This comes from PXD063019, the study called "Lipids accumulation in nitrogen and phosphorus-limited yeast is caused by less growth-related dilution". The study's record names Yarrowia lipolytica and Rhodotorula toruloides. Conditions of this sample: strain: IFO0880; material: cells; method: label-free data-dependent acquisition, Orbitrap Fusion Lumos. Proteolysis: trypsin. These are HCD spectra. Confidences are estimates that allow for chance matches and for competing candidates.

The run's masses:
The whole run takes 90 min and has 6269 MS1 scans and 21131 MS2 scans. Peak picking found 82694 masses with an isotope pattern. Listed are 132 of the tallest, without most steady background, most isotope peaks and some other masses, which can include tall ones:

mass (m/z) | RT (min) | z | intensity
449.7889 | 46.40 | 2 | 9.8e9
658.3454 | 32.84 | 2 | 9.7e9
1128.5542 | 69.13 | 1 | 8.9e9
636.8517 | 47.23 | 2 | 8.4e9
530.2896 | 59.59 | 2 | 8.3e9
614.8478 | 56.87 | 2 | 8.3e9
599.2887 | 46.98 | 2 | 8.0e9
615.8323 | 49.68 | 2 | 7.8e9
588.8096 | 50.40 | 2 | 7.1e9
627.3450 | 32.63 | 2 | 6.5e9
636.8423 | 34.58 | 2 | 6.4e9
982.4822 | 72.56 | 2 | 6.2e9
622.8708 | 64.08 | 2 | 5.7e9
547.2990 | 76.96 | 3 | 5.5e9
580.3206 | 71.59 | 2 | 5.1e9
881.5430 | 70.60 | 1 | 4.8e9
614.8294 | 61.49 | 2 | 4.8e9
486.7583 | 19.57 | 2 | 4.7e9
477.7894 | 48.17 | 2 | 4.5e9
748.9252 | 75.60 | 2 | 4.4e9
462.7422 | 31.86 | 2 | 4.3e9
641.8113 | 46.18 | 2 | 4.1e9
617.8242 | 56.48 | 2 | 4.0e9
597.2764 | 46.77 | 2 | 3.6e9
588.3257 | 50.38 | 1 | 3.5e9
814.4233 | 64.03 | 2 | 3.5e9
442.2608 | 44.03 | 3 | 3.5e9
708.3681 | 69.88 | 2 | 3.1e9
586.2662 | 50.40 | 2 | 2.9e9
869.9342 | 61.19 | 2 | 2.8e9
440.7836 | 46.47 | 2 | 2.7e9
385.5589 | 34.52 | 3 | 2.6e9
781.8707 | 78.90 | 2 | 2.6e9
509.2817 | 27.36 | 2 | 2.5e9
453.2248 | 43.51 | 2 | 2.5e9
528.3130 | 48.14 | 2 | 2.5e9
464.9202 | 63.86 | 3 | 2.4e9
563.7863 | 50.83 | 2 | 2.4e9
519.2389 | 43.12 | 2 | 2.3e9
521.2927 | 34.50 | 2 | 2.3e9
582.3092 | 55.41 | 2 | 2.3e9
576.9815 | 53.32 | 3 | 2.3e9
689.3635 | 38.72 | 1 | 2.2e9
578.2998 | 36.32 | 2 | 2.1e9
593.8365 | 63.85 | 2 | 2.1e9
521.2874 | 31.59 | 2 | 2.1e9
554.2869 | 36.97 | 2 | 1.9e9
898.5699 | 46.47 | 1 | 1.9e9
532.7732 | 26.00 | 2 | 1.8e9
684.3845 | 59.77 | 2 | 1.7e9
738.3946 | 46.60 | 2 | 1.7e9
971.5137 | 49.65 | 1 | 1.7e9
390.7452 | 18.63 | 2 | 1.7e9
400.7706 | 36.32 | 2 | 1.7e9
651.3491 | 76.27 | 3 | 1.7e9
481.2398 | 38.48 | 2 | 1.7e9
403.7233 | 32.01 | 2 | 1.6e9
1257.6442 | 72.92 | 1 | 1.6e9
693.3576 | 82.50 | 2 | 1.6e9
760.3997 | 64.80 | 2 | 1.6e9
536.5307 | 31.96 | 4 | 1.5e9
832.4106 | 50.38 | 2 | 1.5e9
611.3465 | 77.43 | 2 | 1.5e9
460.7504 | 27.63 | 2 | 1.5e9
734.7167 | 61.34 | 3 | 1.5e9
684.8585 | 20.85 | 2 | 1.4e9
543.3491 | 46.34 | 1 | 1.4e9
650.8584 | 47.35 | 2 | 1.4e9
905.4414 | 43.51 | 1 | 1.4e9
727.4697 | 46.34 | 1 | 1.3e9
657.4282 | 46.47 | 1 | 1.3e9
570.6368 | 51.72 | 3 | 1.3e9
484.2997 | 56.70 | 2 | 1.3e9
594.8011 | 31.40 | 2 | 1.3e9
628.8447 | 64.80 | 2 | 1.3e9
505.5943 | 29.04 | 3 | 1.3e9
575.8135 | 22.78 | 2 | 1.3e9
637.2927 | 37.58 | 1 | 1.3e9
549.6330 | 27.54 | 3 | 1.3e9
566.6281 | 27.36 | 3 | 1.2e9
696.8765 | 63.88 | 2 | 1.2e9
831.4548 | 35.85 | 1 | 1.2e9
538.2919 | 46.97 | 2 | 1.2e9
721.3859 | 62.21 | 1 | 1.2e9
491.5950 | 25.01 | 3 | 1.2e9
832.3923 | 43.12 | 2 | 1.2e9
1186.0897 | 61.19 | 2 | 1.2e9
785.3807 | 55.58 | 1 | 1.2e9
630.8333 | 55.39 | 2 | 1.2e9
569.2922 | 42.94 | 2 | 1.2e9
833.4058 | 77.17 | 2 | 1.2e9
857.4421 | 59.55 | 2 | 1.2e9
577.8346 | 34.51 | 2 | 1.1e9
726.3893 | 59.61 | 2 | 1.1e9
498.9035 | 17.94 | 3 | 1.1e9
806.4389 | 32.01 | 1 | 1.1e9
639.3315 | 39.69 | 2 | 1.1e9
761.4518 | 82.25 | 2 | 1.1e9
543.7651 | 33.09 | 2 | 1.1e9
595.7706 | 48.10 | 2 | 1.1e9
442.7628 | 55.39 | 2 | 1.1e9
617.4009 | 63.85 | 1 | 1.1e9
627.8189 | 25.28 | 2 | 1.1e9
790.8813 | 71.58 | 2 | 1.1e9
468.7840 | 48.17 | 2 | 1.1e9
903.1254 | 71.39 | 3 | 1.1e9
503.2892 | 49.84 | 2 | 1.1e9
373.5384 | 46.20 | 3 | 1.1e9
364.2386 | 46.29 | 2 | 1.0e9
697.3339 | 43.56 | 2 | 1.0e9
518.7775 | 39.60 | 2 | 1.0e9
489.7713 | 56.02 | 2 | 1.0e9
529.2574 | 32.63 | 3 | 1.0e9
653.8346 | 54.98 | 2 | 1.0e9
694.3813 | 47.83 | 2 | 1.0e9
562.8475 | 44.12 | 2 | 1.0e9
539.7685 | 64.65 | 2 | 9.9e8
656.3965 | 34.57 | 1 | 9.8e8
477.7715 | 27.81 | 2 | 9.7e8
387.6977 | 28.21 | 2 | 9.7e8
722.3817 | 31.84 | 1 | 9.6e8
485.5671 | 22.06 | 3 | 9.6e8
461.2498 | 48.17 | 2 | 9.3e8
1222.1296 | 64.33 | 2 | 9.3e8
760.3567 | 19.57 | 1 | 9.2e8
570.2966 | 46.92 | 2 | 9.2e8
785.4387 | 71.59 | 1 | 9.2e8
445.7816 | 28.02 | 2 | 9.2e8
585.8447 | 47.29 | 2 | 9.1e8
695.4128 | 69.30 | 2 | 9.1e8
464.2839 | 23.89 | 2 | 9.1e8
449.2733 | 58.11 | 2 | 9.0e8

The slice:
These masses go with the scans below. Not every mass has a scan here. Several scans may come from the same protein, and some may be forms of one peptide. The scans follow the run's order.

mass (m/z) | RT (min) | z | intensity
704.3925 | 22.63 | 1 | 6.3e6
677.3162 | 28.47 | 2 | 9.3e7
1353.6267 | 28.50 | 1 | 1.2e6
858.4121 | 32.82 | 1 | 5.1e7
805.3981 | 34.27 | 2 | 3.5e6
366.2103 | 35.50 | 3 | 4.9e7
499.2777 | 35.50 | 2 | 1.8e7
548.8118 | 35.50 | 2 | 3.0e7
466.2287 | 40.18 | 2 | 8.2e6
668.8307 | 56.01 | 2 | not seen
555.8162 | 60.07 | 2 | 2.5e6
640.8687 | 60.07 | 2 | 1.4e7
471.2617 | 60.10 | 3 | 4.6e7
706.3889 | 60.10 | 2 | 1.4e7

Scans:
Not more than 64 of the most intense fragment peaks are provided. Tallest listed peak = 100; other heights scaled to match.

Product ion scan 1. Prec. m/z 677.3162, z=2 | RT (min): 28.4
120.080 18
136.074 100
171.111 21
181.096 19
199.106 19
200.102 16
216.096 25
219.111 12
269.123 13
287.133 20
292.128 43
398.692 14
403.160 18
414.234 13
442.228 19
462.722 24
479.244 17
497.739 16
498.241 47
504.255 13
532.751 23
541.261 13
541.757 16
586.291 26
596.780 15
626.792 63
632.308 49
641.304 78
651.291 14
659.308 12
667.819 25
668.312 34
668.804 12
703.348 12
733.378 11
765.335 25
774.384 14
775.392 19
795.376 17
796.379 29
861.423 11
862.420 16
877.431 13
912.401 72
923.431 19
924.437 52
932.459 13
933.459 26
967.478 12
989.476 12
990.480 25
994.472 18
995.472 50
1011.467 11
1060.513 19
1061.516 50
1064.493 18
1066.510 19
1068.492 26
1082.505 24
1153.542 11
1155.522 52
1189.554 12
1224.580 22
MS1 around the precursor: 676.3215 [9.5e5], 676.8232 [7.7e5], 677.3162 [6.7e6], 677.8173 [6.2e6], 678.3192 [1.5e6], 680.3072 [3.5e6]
Proposed sequence: TPSGVFNGDSGSTK (99%)
Protein: Uncharacterized protein (FGENESH: predicted gene_8.354, A0A0K3CI42)
Assigned peaks: 479.244 (y5), 651.291 (y7), 765.335 (y8), 912.401 (y9), 1011.467 (y10), 1068.492 (y11), 1155.522 (y12), 626.792 (y13 2+), 199.106 (b2), 442.228 (b5), 181.096 (b2-H2O), 171.111 (a2), 414.234 (a5), 668.312 (prec-H2O 2+), 668.804 (prec-NH3 2+), 120.080 (imm(F))

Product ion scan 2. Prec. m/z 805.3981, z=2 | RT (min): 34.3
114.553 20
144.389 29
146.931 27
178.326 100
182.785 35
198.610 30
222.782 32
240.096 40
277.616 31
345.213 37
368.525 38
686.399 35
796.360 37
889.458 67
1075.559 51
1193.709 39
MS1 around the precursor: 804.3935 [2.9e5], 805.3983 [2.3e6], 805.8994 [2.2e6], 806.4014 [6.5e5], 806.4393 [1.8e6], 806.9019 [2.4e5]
Proposed sequence: STSASTSVEAASSVTPK (60%)
Protein: FGENESH: predicted gene_9.412 protein (FGENESH: predicted gene_9.412, A0A0K3CL74), if the peptide is right
Assigned peaks: 345.213 (y3), 889.458 (y9), 1075.559 (y11)

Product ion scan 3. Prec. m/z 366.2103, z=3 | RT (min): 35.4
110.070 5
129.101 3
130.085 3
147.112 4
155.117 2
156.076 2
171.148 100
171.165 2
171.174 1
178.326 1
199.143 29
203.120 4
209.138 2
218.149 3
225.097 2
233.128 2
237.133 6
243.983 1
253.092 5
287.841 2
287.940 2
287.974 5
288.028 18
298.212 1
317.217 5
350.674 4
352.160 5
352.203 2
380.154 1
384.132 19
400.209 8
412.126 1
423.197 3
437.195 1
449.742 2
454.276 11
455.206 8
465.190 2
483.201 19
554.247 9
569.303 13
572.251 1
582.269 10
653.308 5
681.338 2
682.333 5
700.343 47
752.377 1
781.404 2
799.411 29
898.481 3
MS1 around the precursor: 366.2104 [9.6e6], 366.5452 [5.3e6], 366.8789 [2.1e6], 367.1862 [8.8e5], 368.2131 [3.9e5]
Proposed sequence: VVVVMDHVAK (99%)
Protein: Succinyl-CoA:3-ketoacid-coenzyme A transferase (RHTO0S_06e02872g, A0A061B1Q2)
Assigned peaks: 147.112 (y1), 218.149 (y2), 317.217 (y3), 454.276 (y4), 569.303 (y5), 700.343 (y6), 350.674 (y6 2+), 799.411 (y7), 400.209 (y7 2+), 898.481 (y8), 449.742 (y8 2+), 199.143 (b2), 298.212 (b3), 129.101 (y1-H2O), 130.085 (y1-NH3), 682.333 (y6-H2O), 781.404 (y7-H2O), 171.148 (a2), 209.138 (internal HV-CO), 225.097 (internal DH-CO), 237.133 (internal HV), 253.092 (internal DH), 352.160 (internal DHV), 384.132 (internal MDH), 423.197 (internal DHVA), 483.201 (internal VMDH), 110.070 (imm(H))

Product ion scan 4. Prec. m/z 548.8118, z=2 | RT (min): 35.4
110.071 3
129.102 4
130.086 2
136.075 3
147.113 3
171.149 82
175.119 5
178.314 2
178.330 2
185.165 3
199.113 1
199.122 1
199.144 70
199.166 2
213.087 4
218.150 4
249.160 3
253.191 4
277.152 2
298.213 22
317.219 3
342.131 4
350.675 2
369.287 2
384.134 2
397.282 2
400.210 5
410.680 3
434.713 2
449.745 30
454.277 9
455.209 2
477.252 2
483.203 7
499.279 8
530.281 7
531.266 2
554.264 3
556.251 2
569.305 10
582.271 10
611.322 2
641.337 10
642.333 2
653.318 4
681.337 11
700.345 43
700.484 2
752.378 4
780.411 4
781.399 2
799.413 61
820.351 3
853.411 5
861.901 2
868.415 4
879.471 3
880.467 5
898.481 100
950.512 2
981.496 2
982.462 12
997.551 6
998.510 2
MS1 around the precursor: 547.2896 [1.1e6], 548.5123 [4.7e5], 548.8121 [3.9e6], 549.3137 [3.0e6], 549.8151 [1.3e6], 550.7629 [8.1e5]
The same neutral mass as scan 3, in a different charge state and at about the same time. Shared peaks include scan 3's y4, y5, y6, y6 2+, y7, y7 2+, y8 and y8 2+.
Proposed sequence: VVVVMDHVAK (99%)
Protein: Succinyl-CoA:3-ketoacid-coenzyme A transferase (RHTO0S_06e02872g, A0A061B1Q2)
Assigned peaks: 147.113 (y1), 218.150 (y2), 317.219 (y3), 454.277 (y4), 569.305 (y5), 700.345 (y6), 350.675 (y6 2+), 799.413 (y7), 400.210 (y7 2+), 898.481 (y8), 449.745 (y8 2+), 997.551 (y9), 499.279 (y9 2+), 199.144 (b2), 298.213 (b3), 397.282 (b4), 780.411 (b7), 879.471 (b8), 950.512 (b9), 129.102 (y1-H2O), 130.086 (y1-NH3), 781.399 (y7-H2O), 880.467 (y8-H2O), 171.149 (a2), 369.287 (a4), 384.134 (internal MDH), 483.203 (internal VMDH), 110.071 (imm(H))

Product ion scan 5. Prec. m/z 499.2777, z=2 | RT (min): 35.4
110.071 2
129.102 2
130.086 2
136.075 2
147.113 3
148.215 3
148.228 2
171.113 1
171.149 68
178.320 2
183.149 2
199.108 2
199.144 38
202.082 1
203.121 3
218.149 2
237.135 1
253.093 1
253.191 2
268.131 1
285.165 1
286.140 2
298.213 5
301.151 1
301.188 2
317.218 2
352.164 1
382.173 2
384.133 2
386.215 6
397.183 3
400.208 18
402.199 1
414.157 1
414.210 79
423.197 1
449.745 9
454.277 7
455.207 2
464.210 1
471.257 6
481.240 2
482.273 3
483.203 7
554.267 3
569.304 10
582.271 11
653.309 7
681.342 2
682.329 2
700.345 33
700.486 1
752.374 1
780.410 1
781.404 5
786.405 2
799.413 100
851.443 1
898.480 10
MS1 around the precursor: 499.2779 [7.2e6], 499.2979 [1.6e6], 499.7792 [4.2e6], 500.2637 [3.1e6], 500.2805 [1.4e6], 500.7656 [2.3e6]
Relative to scan 4, this peptide measures about 99.07 Da lighter. The two peak together, so the shorter may have broken off the longer in the ion source. The peaks in common include that scan's y3, y4, y5, y6, y7, y7 2+, y8 and y8 2+. Moved by the same mass: that scan's b7 to 681.342 (b6 here), b8 to 780.410 (b7 here), b9 to 851.443 (b8 here).
Proposed sequence: VVVMDHVAK (99%)
Protein: Succinyl-CoA:3-ketoacid-coenzyme A transferase (RHTO0S_06e02872g, A0A061B1Q2)
Assigned peaks: 147.113 (y1), 218.149 (y2), 317.218 (y3), 454.277 (y4), 569.304 (y5), 700.345 (y6), 799.413 (y7), 400.208 (y7 2+), 898.480 (y8), 449.745 (y8 2+), 199.144 (b2), 298.213 (b3), 681.342 (b6), 780.410 (b7), 851.443 (b8), 129.102 (y1-H2O), 130.086 (y1-NH3), 682.329 (y6-H2O), 781.404 (y7-H2O), 171.149 (a2), 171.113 (internal VA), 237.135 (internal HV), 253.093 (internal DH), 352.164 (internal DHV), 384.133 (internal MDH), 423.197 (internal DHVA), 483.203 (internal VMDH), 110.071 (imm(H))

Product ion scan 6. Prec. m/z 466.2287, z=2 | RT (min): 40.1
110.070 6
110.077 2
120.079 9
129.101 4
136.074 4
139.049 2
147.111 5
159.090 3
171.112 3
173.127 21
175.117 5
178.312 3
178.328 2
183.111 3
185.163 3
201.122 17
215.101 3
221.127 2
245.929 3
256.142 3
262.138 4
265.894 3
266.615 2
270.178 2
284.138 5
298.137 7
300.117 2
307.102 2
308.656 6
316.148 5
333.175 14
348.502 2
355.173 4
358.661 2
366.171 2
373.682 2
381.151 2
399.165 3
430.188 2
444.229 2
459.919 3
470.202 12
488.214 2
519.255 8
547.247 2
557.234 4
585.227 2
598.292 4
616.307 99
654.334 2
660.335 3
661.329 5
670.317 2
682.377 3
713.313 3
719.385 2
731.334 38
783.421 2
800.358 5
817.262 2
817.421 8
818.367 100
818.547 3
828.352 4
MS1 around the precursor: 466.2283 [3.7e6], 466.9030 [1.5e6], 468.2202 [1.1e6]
Proposed sequence: ISDPWADK (99%)
Protein: FGENESH: predicted gene_9.412 protein (FGENESH: predicted gene_9.412, A0A0K3CL74)
Assigned peaks: 147.111 (y1), 262.138 (y2), 333.175 (y3), 519.255 (y4), 616.307 (y5), 308.656 (y5 2+), 731.334 (y6), 366.171 (y6 2+), 818.367 (y7), 201.122 (b2), 316.148 (b3), 670.317 (b6), 129.101 (y1-H2O), 598.292 (y5-H2O), 713.313 (y6-H2O), 800.358 (y7-H2O), 183.111 (b2-H2O), 298.137 (b3-H2O), 173.127 (a2), 256.142 (internal PW-CO), 284.138 (internal PW), 300.117 (internal SDP), 355.173 (internal PWA), 399.165 (internal DPW), 470.202 (internal DPWA), 159.090 (imm(W))

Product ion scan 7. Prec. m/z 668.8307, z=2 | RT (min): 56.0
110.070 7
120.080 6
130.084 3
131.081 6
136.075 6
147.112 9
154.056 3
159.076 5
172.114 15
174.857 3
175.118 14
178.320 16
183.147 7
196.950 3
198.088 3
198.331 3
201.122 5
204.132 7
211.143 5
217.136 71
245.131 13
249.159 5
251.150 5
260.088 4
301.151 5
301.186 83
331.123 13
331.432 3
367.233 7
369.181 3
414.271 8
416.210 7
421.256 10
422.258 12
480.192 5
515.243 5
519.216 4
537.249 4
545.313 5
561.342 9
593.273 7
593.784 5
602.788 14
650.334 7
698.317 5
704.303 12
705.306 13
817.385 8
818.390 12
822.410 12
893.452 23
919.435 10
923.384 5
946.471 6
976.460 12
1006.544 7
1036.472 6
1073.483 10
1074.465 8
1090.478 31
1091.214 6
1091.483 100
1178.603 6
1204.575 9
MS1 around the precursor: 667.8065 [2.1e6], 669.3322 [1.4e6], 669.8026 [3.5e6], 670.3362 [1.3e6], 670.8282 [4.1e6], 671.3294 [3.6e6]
Proposed sequence: ASGDIANYMIPGK (99%)
Protein: Succinyl-CoA:3-ketoacid-coenzyme A transferase (RHTO0S_06e02872g, A0A061B1Q2)
Assigned peaks: 147.112 (y1), 204.132 (y2), 301.186 (y3), 414.271 (y4), 545.313 (y5), 822.410 (y7), 893.452 (y8), 1006.544 (y9), 1178.603 (y11), 159.076 (b2), 331.123 (b4), 515.243 (b6), 923.384 (b9), 1036.472 (b10), 130.084 (y1-NH3), 198.088 (b3-H2O), 131.081 (a2), 260.088 (internal SGD), 480.192 (internal ANYM), 136.075 (imm(Y))

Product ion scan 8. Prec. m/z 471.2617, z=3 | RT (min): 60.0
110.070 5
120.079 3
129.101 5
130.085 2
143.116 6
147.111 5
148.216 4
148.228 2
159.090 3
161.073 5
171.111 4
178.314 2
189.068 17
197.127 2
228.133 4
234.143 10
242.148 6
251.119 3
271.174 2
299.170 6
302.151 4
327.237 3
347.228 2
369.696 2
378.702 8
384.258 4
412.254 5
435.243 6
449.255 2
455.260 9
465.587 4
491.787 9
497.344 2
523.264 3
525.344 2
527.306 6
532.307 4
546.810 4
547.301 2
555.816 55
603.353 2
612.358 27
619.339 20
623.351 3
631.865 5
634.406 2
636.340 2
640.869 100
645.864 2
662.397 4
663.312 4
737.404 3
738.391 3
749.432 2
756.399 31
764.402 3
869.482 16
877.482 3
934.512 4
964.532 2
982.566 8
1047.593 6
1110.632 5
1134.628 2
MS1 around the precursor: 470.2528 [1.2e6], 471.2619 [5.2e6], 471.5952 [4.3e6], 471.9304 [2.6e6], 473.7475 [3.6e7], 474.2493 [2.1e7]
Proposed sequence: MGLGALLHSGQISK (99%)
Protein: Succinyl-CoA:3-ketoacid-coenzyme A transferase (RHTO0S_06e02872g, A0A061B1Q2)
Assigned peaks: 147.111 (y1), 234.143 (y2), 347.228 (y3), 532.307 (y5), 619.339 (y6), 756.399 (y7), 378.702 (y7 2+), 869.482 (y8), 435.243 (y8 2+), 982.566 (y9), 491.787 (y9 2+), 527.306 (y10 2+), 1110.632 (y11), 555.816 (y11 2+), 612.358 (y12 2+), 640.869 (y13 2+), 189.068 (b2), 302.151 (b3), 129.101 (y1-H2O), 130.085 (y1-NH3), 738.391 (y7-H2O), 369.696 (y7-H2O 2+), 546.810 (y11-H2O 2+), 547.301 (y11-NH3 2+), 603.353 (y12-H2O 2+), 631.865 (y13-H2O 2+), 161.073 (a2), 465.587 (prec-NH3 3+), 143.116 (internal GL-CO), 171.111 (internal GL), 228.133 (internal GLG), 242.148 (internal QI), 299.170 (internal GQI), 110.070 (imm(H))

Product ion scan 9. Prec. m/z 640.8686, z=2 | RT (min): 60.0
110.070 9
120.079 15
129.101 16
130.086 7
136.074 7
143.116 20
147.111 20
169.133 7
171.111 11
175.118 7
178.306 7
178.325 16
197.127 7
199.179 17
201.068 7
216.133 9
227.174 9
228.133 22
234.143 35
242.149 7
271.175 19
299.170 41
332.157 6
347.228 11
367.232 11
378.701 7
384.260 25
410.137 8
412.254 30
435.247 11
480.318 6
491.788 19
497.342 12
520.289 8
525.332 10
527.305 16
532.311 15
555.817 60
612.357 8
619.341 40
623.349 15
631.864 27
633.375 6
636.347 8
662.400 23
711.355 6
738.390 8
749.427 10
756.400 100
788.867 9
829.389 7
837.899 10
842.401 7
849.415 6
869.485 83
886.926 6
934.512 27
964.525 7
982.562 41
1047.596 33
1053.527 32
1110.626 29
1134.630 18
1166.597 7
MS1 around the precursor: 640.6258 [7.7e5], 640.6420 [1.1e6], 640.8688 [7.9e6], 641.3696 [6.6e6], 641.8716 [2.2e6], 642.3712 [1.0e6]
Compared with scan 8, this peptide measures about 131.04 Da lighter. Recurring here: that scan's y8, y8 2+, y9, y9 2+, y10 2+, y11, y11 2+ and y12 2+. Moved by the same mass: that scan's b3 to 171.111 (b2 here).
Proposed sequence: GLGALLHSGQISK (99%)
Protein: Succinyl-CoA:3-ketoacid-coenzyme A transferase (RHTO0S_06e02872g, A0A061B1Q2)
Assigned peaks: 147.111 (y1), 234.143 (y2), 347.228 (y3), 532.311 (y5), 619.341 (y6), 756.400 (y7), 378.701 (y7 2+), 869.485 (y8), 435.247 (y8 2+), 982.562 (y9), 491.788 (y9 2+), 527.305 (y10 2+), 1110.626 (y11), 555.817 (y11 2+), 612.357 (y12 2+), 171.111 (b2), 228.133 (b3), 299.170 (b4), 412.254 (b5), 525.332 (b6), 662.400 (b7), 749.427 (b8), 934.512 (b10), 1047.596 (b11), 1134.630 (b12), 129.101 (y1-H2O), 130.086 (y1-NH3), 216.133 (y2-H2O), 738.390 (y7-H2O), 143.116 (a2), 271.175 (a4), 384.260 (a5), 497.342 (a6), 631.864 (prec-H2O 2+), 199.179 (internal LL-CO), 227.174 (internal LL), 242.149 (internal QI), 110.070 (imm(H))

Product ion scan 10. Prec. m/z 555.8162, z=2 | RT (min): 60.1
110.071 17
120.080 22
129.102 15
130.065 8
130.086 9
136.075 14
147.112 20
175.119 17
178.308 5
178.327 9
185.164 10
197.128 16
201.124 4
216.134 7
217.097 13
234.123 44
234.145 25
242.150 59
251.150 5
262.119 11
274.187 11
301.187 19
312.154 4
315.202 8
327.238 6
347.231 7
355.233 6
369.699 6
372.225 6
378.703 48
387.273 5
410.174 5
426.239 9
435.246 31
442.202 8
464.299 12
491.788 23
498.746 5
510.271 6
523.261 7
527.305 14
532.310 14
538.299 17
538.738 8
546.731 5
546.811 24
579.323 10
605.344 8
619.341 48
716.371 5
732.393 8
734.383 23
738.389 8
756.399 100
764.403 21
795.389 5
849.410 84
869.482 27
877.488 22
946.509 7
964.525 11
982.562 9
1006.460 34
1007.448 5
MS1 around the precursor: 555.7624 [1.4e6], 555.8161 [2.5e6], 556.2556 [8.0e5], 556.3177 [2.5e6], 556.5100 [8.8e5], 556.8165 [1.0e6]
Relative to scan 9, this peptide measures about 170.10 Da lighter. The two peak together, so the shorter may have broken off the longer in the ion source. Recurring here: that scan's y6, y7, y7 2+, y8, y8 2+, y9, y9 2+ and y10 2+. Moved by the same mass: scan 9's b5 to 242.150 (b3 here), b6 to 355.233 (b4 here), b8 to 579.323 (b6 here), b10 to 764.403 (b8 here), b11 to 877.488 (b9 here).
Proposed sequence: GALLHSGQISK (99%)
Protein: Succinyl-CoA:3-ketoacid-coenzyme A transferase (RHTO0S_06e02872g, A0A061B1Q2)
Assigned peaks: 147.112 (y1), 234.145 (y2), 347.231 (y3), 532.310 (y5), 619.341 (y6), 756.399 (y7), 378.703 (y7 2+), 869.482 (y8), 435.246 (y8 2+), 982.562 (y9), 491.788 (y9 2+), 527.305 (y10 2+), 242.150 (b3), 355.233 (b4), 579.323 (b6), 764.403 (b8), 877.488 (b9), 964.525 (b10), 129.102 (y1-H2O), 130.086 (y1-NH3), 216.134 (y2-H2O), 738.389 (y7-H2O), 369.699 (y7-H2O 2+), 426.239 (y8-H2O 2+), 946.509 (b10-H2O), 327.238 (a4), 546.811 (prec-H2O 2+), 201.124 (internal IS), 251.150 (internal LH), 110.071 (imm(H))

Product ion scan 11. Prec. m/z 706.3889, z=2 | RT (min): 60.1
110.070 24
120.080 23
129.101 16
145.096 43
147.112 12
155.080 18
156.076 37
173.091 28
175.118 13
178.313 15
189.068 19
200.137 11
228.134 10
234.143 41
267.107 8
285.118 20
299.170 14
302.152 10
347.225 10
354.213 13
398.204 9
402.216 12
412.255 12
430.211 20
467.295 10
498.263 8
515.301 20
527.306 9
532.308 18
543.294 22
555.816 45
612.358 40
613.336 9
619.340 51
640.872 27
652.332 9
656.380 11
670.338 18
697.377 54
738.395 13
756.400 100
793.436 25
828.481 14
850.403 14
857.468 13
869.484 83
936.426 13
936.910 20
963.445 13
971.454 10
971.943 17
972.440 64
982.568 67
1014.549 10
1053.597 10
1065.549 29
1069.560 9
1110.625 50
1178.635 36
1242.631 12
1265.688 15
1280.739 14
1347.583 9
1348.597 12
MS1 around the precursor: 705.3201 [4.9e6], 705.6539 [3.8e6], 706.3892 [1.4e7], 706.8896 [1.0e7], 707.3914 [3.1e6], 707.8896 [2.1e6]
The same neutral mass as scan 8, in a different charge state and at about the same time. Recurring here: scan 8's y7, y8, y9, y10 2+, y11, y11 2+, y12 2+ and y13 2+.
Proposed sequence: MGLGALLHSGQISK (99%)
Protein: Succinyl-CoA:3-ketoacid-coenzyme A transferase (RHTO0S_06e02872g, A0A061B1Q2)
Assigned peaks: 147.112 (y1), 234.143 (y2), 347.225 (y3), 532.308 (y5), 619.340 (y6), 756.400 (y7), 869.484 (y8), 982.568 (y9), 1053.597 (y10), 527.306 (y10 2+), 1110.625 (y11), 555.816 (y11 2+), 612.358 (y12 2+), 1280.739 (y13), 640.872 (y13 2+), 189.068 (b2), 302.152 (b3), 430.211 (b5), 543.294 (b6), 656.380 (b7), 793.436 (b8), 1065.549 (b11), 1178.635 (b12), 129.101 (y1-H2O), 738.395 (y7-H2O), 402.216 (a5), 515.301 (a6), 697.377 (prec-H2O 2+), 228.134 (internal GLG), 299.170 (internal GQI), 110.070 (imm(H))

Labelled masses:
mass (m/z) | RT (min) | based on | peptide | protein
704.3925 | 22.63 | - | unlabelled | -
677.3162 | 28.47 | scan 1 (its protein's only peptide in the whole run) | TPSGVFNGDSGSTK | Uncharacterized protein (A0A0K3CI42) (rests on one peptide)
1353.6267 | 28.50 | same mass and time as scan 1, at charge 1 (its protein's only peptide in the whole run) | TPSGVFNGDSGSTK | Uncharacterized protein (A0A0K3CI42) (rests on one peptide)
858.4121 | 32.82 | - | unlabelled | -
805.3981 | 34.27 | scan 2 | STSASTSVEAASSVTPK (uncertain) | FGENESH: predicted gene_9.412 protein (A0A0K3CL74), if the peptide is right
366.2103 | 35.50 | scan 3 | VVVVMDHVAK | Succinyl-CoA:3-ketoacid-coenzyme A transferase (A0A061B1Q2)
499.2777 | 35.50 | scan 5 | VVVMDHVAK | Succinyl-CoA:3-ketoacid-coenzyme A transferase (A0A061B1Q2)
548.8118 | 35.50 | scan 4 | VVVVMDHVAK | Succinyl-CoA:3-ketoacid-coenzyme A transferase (A0A061B1Q2)
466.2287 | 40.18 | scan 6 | ISDPWADK | FGENESH: predicted gene_9.412 protein (A0A0K3CL74)
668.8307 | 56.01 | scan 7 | ASGDIANYMIPGK | Succinyl-CoA:3-ketoacid-coenzyme A transferase (A0A061B1Q2)
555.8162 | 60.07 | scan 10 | GALLHSGQISK | Succinyl-CoA:3-ketoacid-coenzyme A transferase (A0A061B1Q2)
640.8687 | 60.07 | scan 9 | GLGALLHSGQISK | Succinyl-CoA:3-ketoacid-coenzyme A transferase (A0A061B1Q2)
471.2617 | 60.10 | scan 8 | MGLGALLHSGQISK | Succinyl-CoA:3-ketoacid-coenzyme A transferase (A0A061B1Q2)
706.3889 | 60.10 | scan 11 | MGLGALLHSGQISK | Succinyl-CoA:3-ketoacid-coenzyme A transferase (A0A061B1Q2)

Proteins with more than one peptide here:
- Scans 3, 4, 5, 7, 8, 9, 10 and 11: 6 peptides of Succinyl-CoA:3-ketoacid-coenzyme A transferase (RHTO0S_06e02872g, A0A061B1Q2). These scans cover residues 91-104, 406-418 and 438-447 of its 519 residues.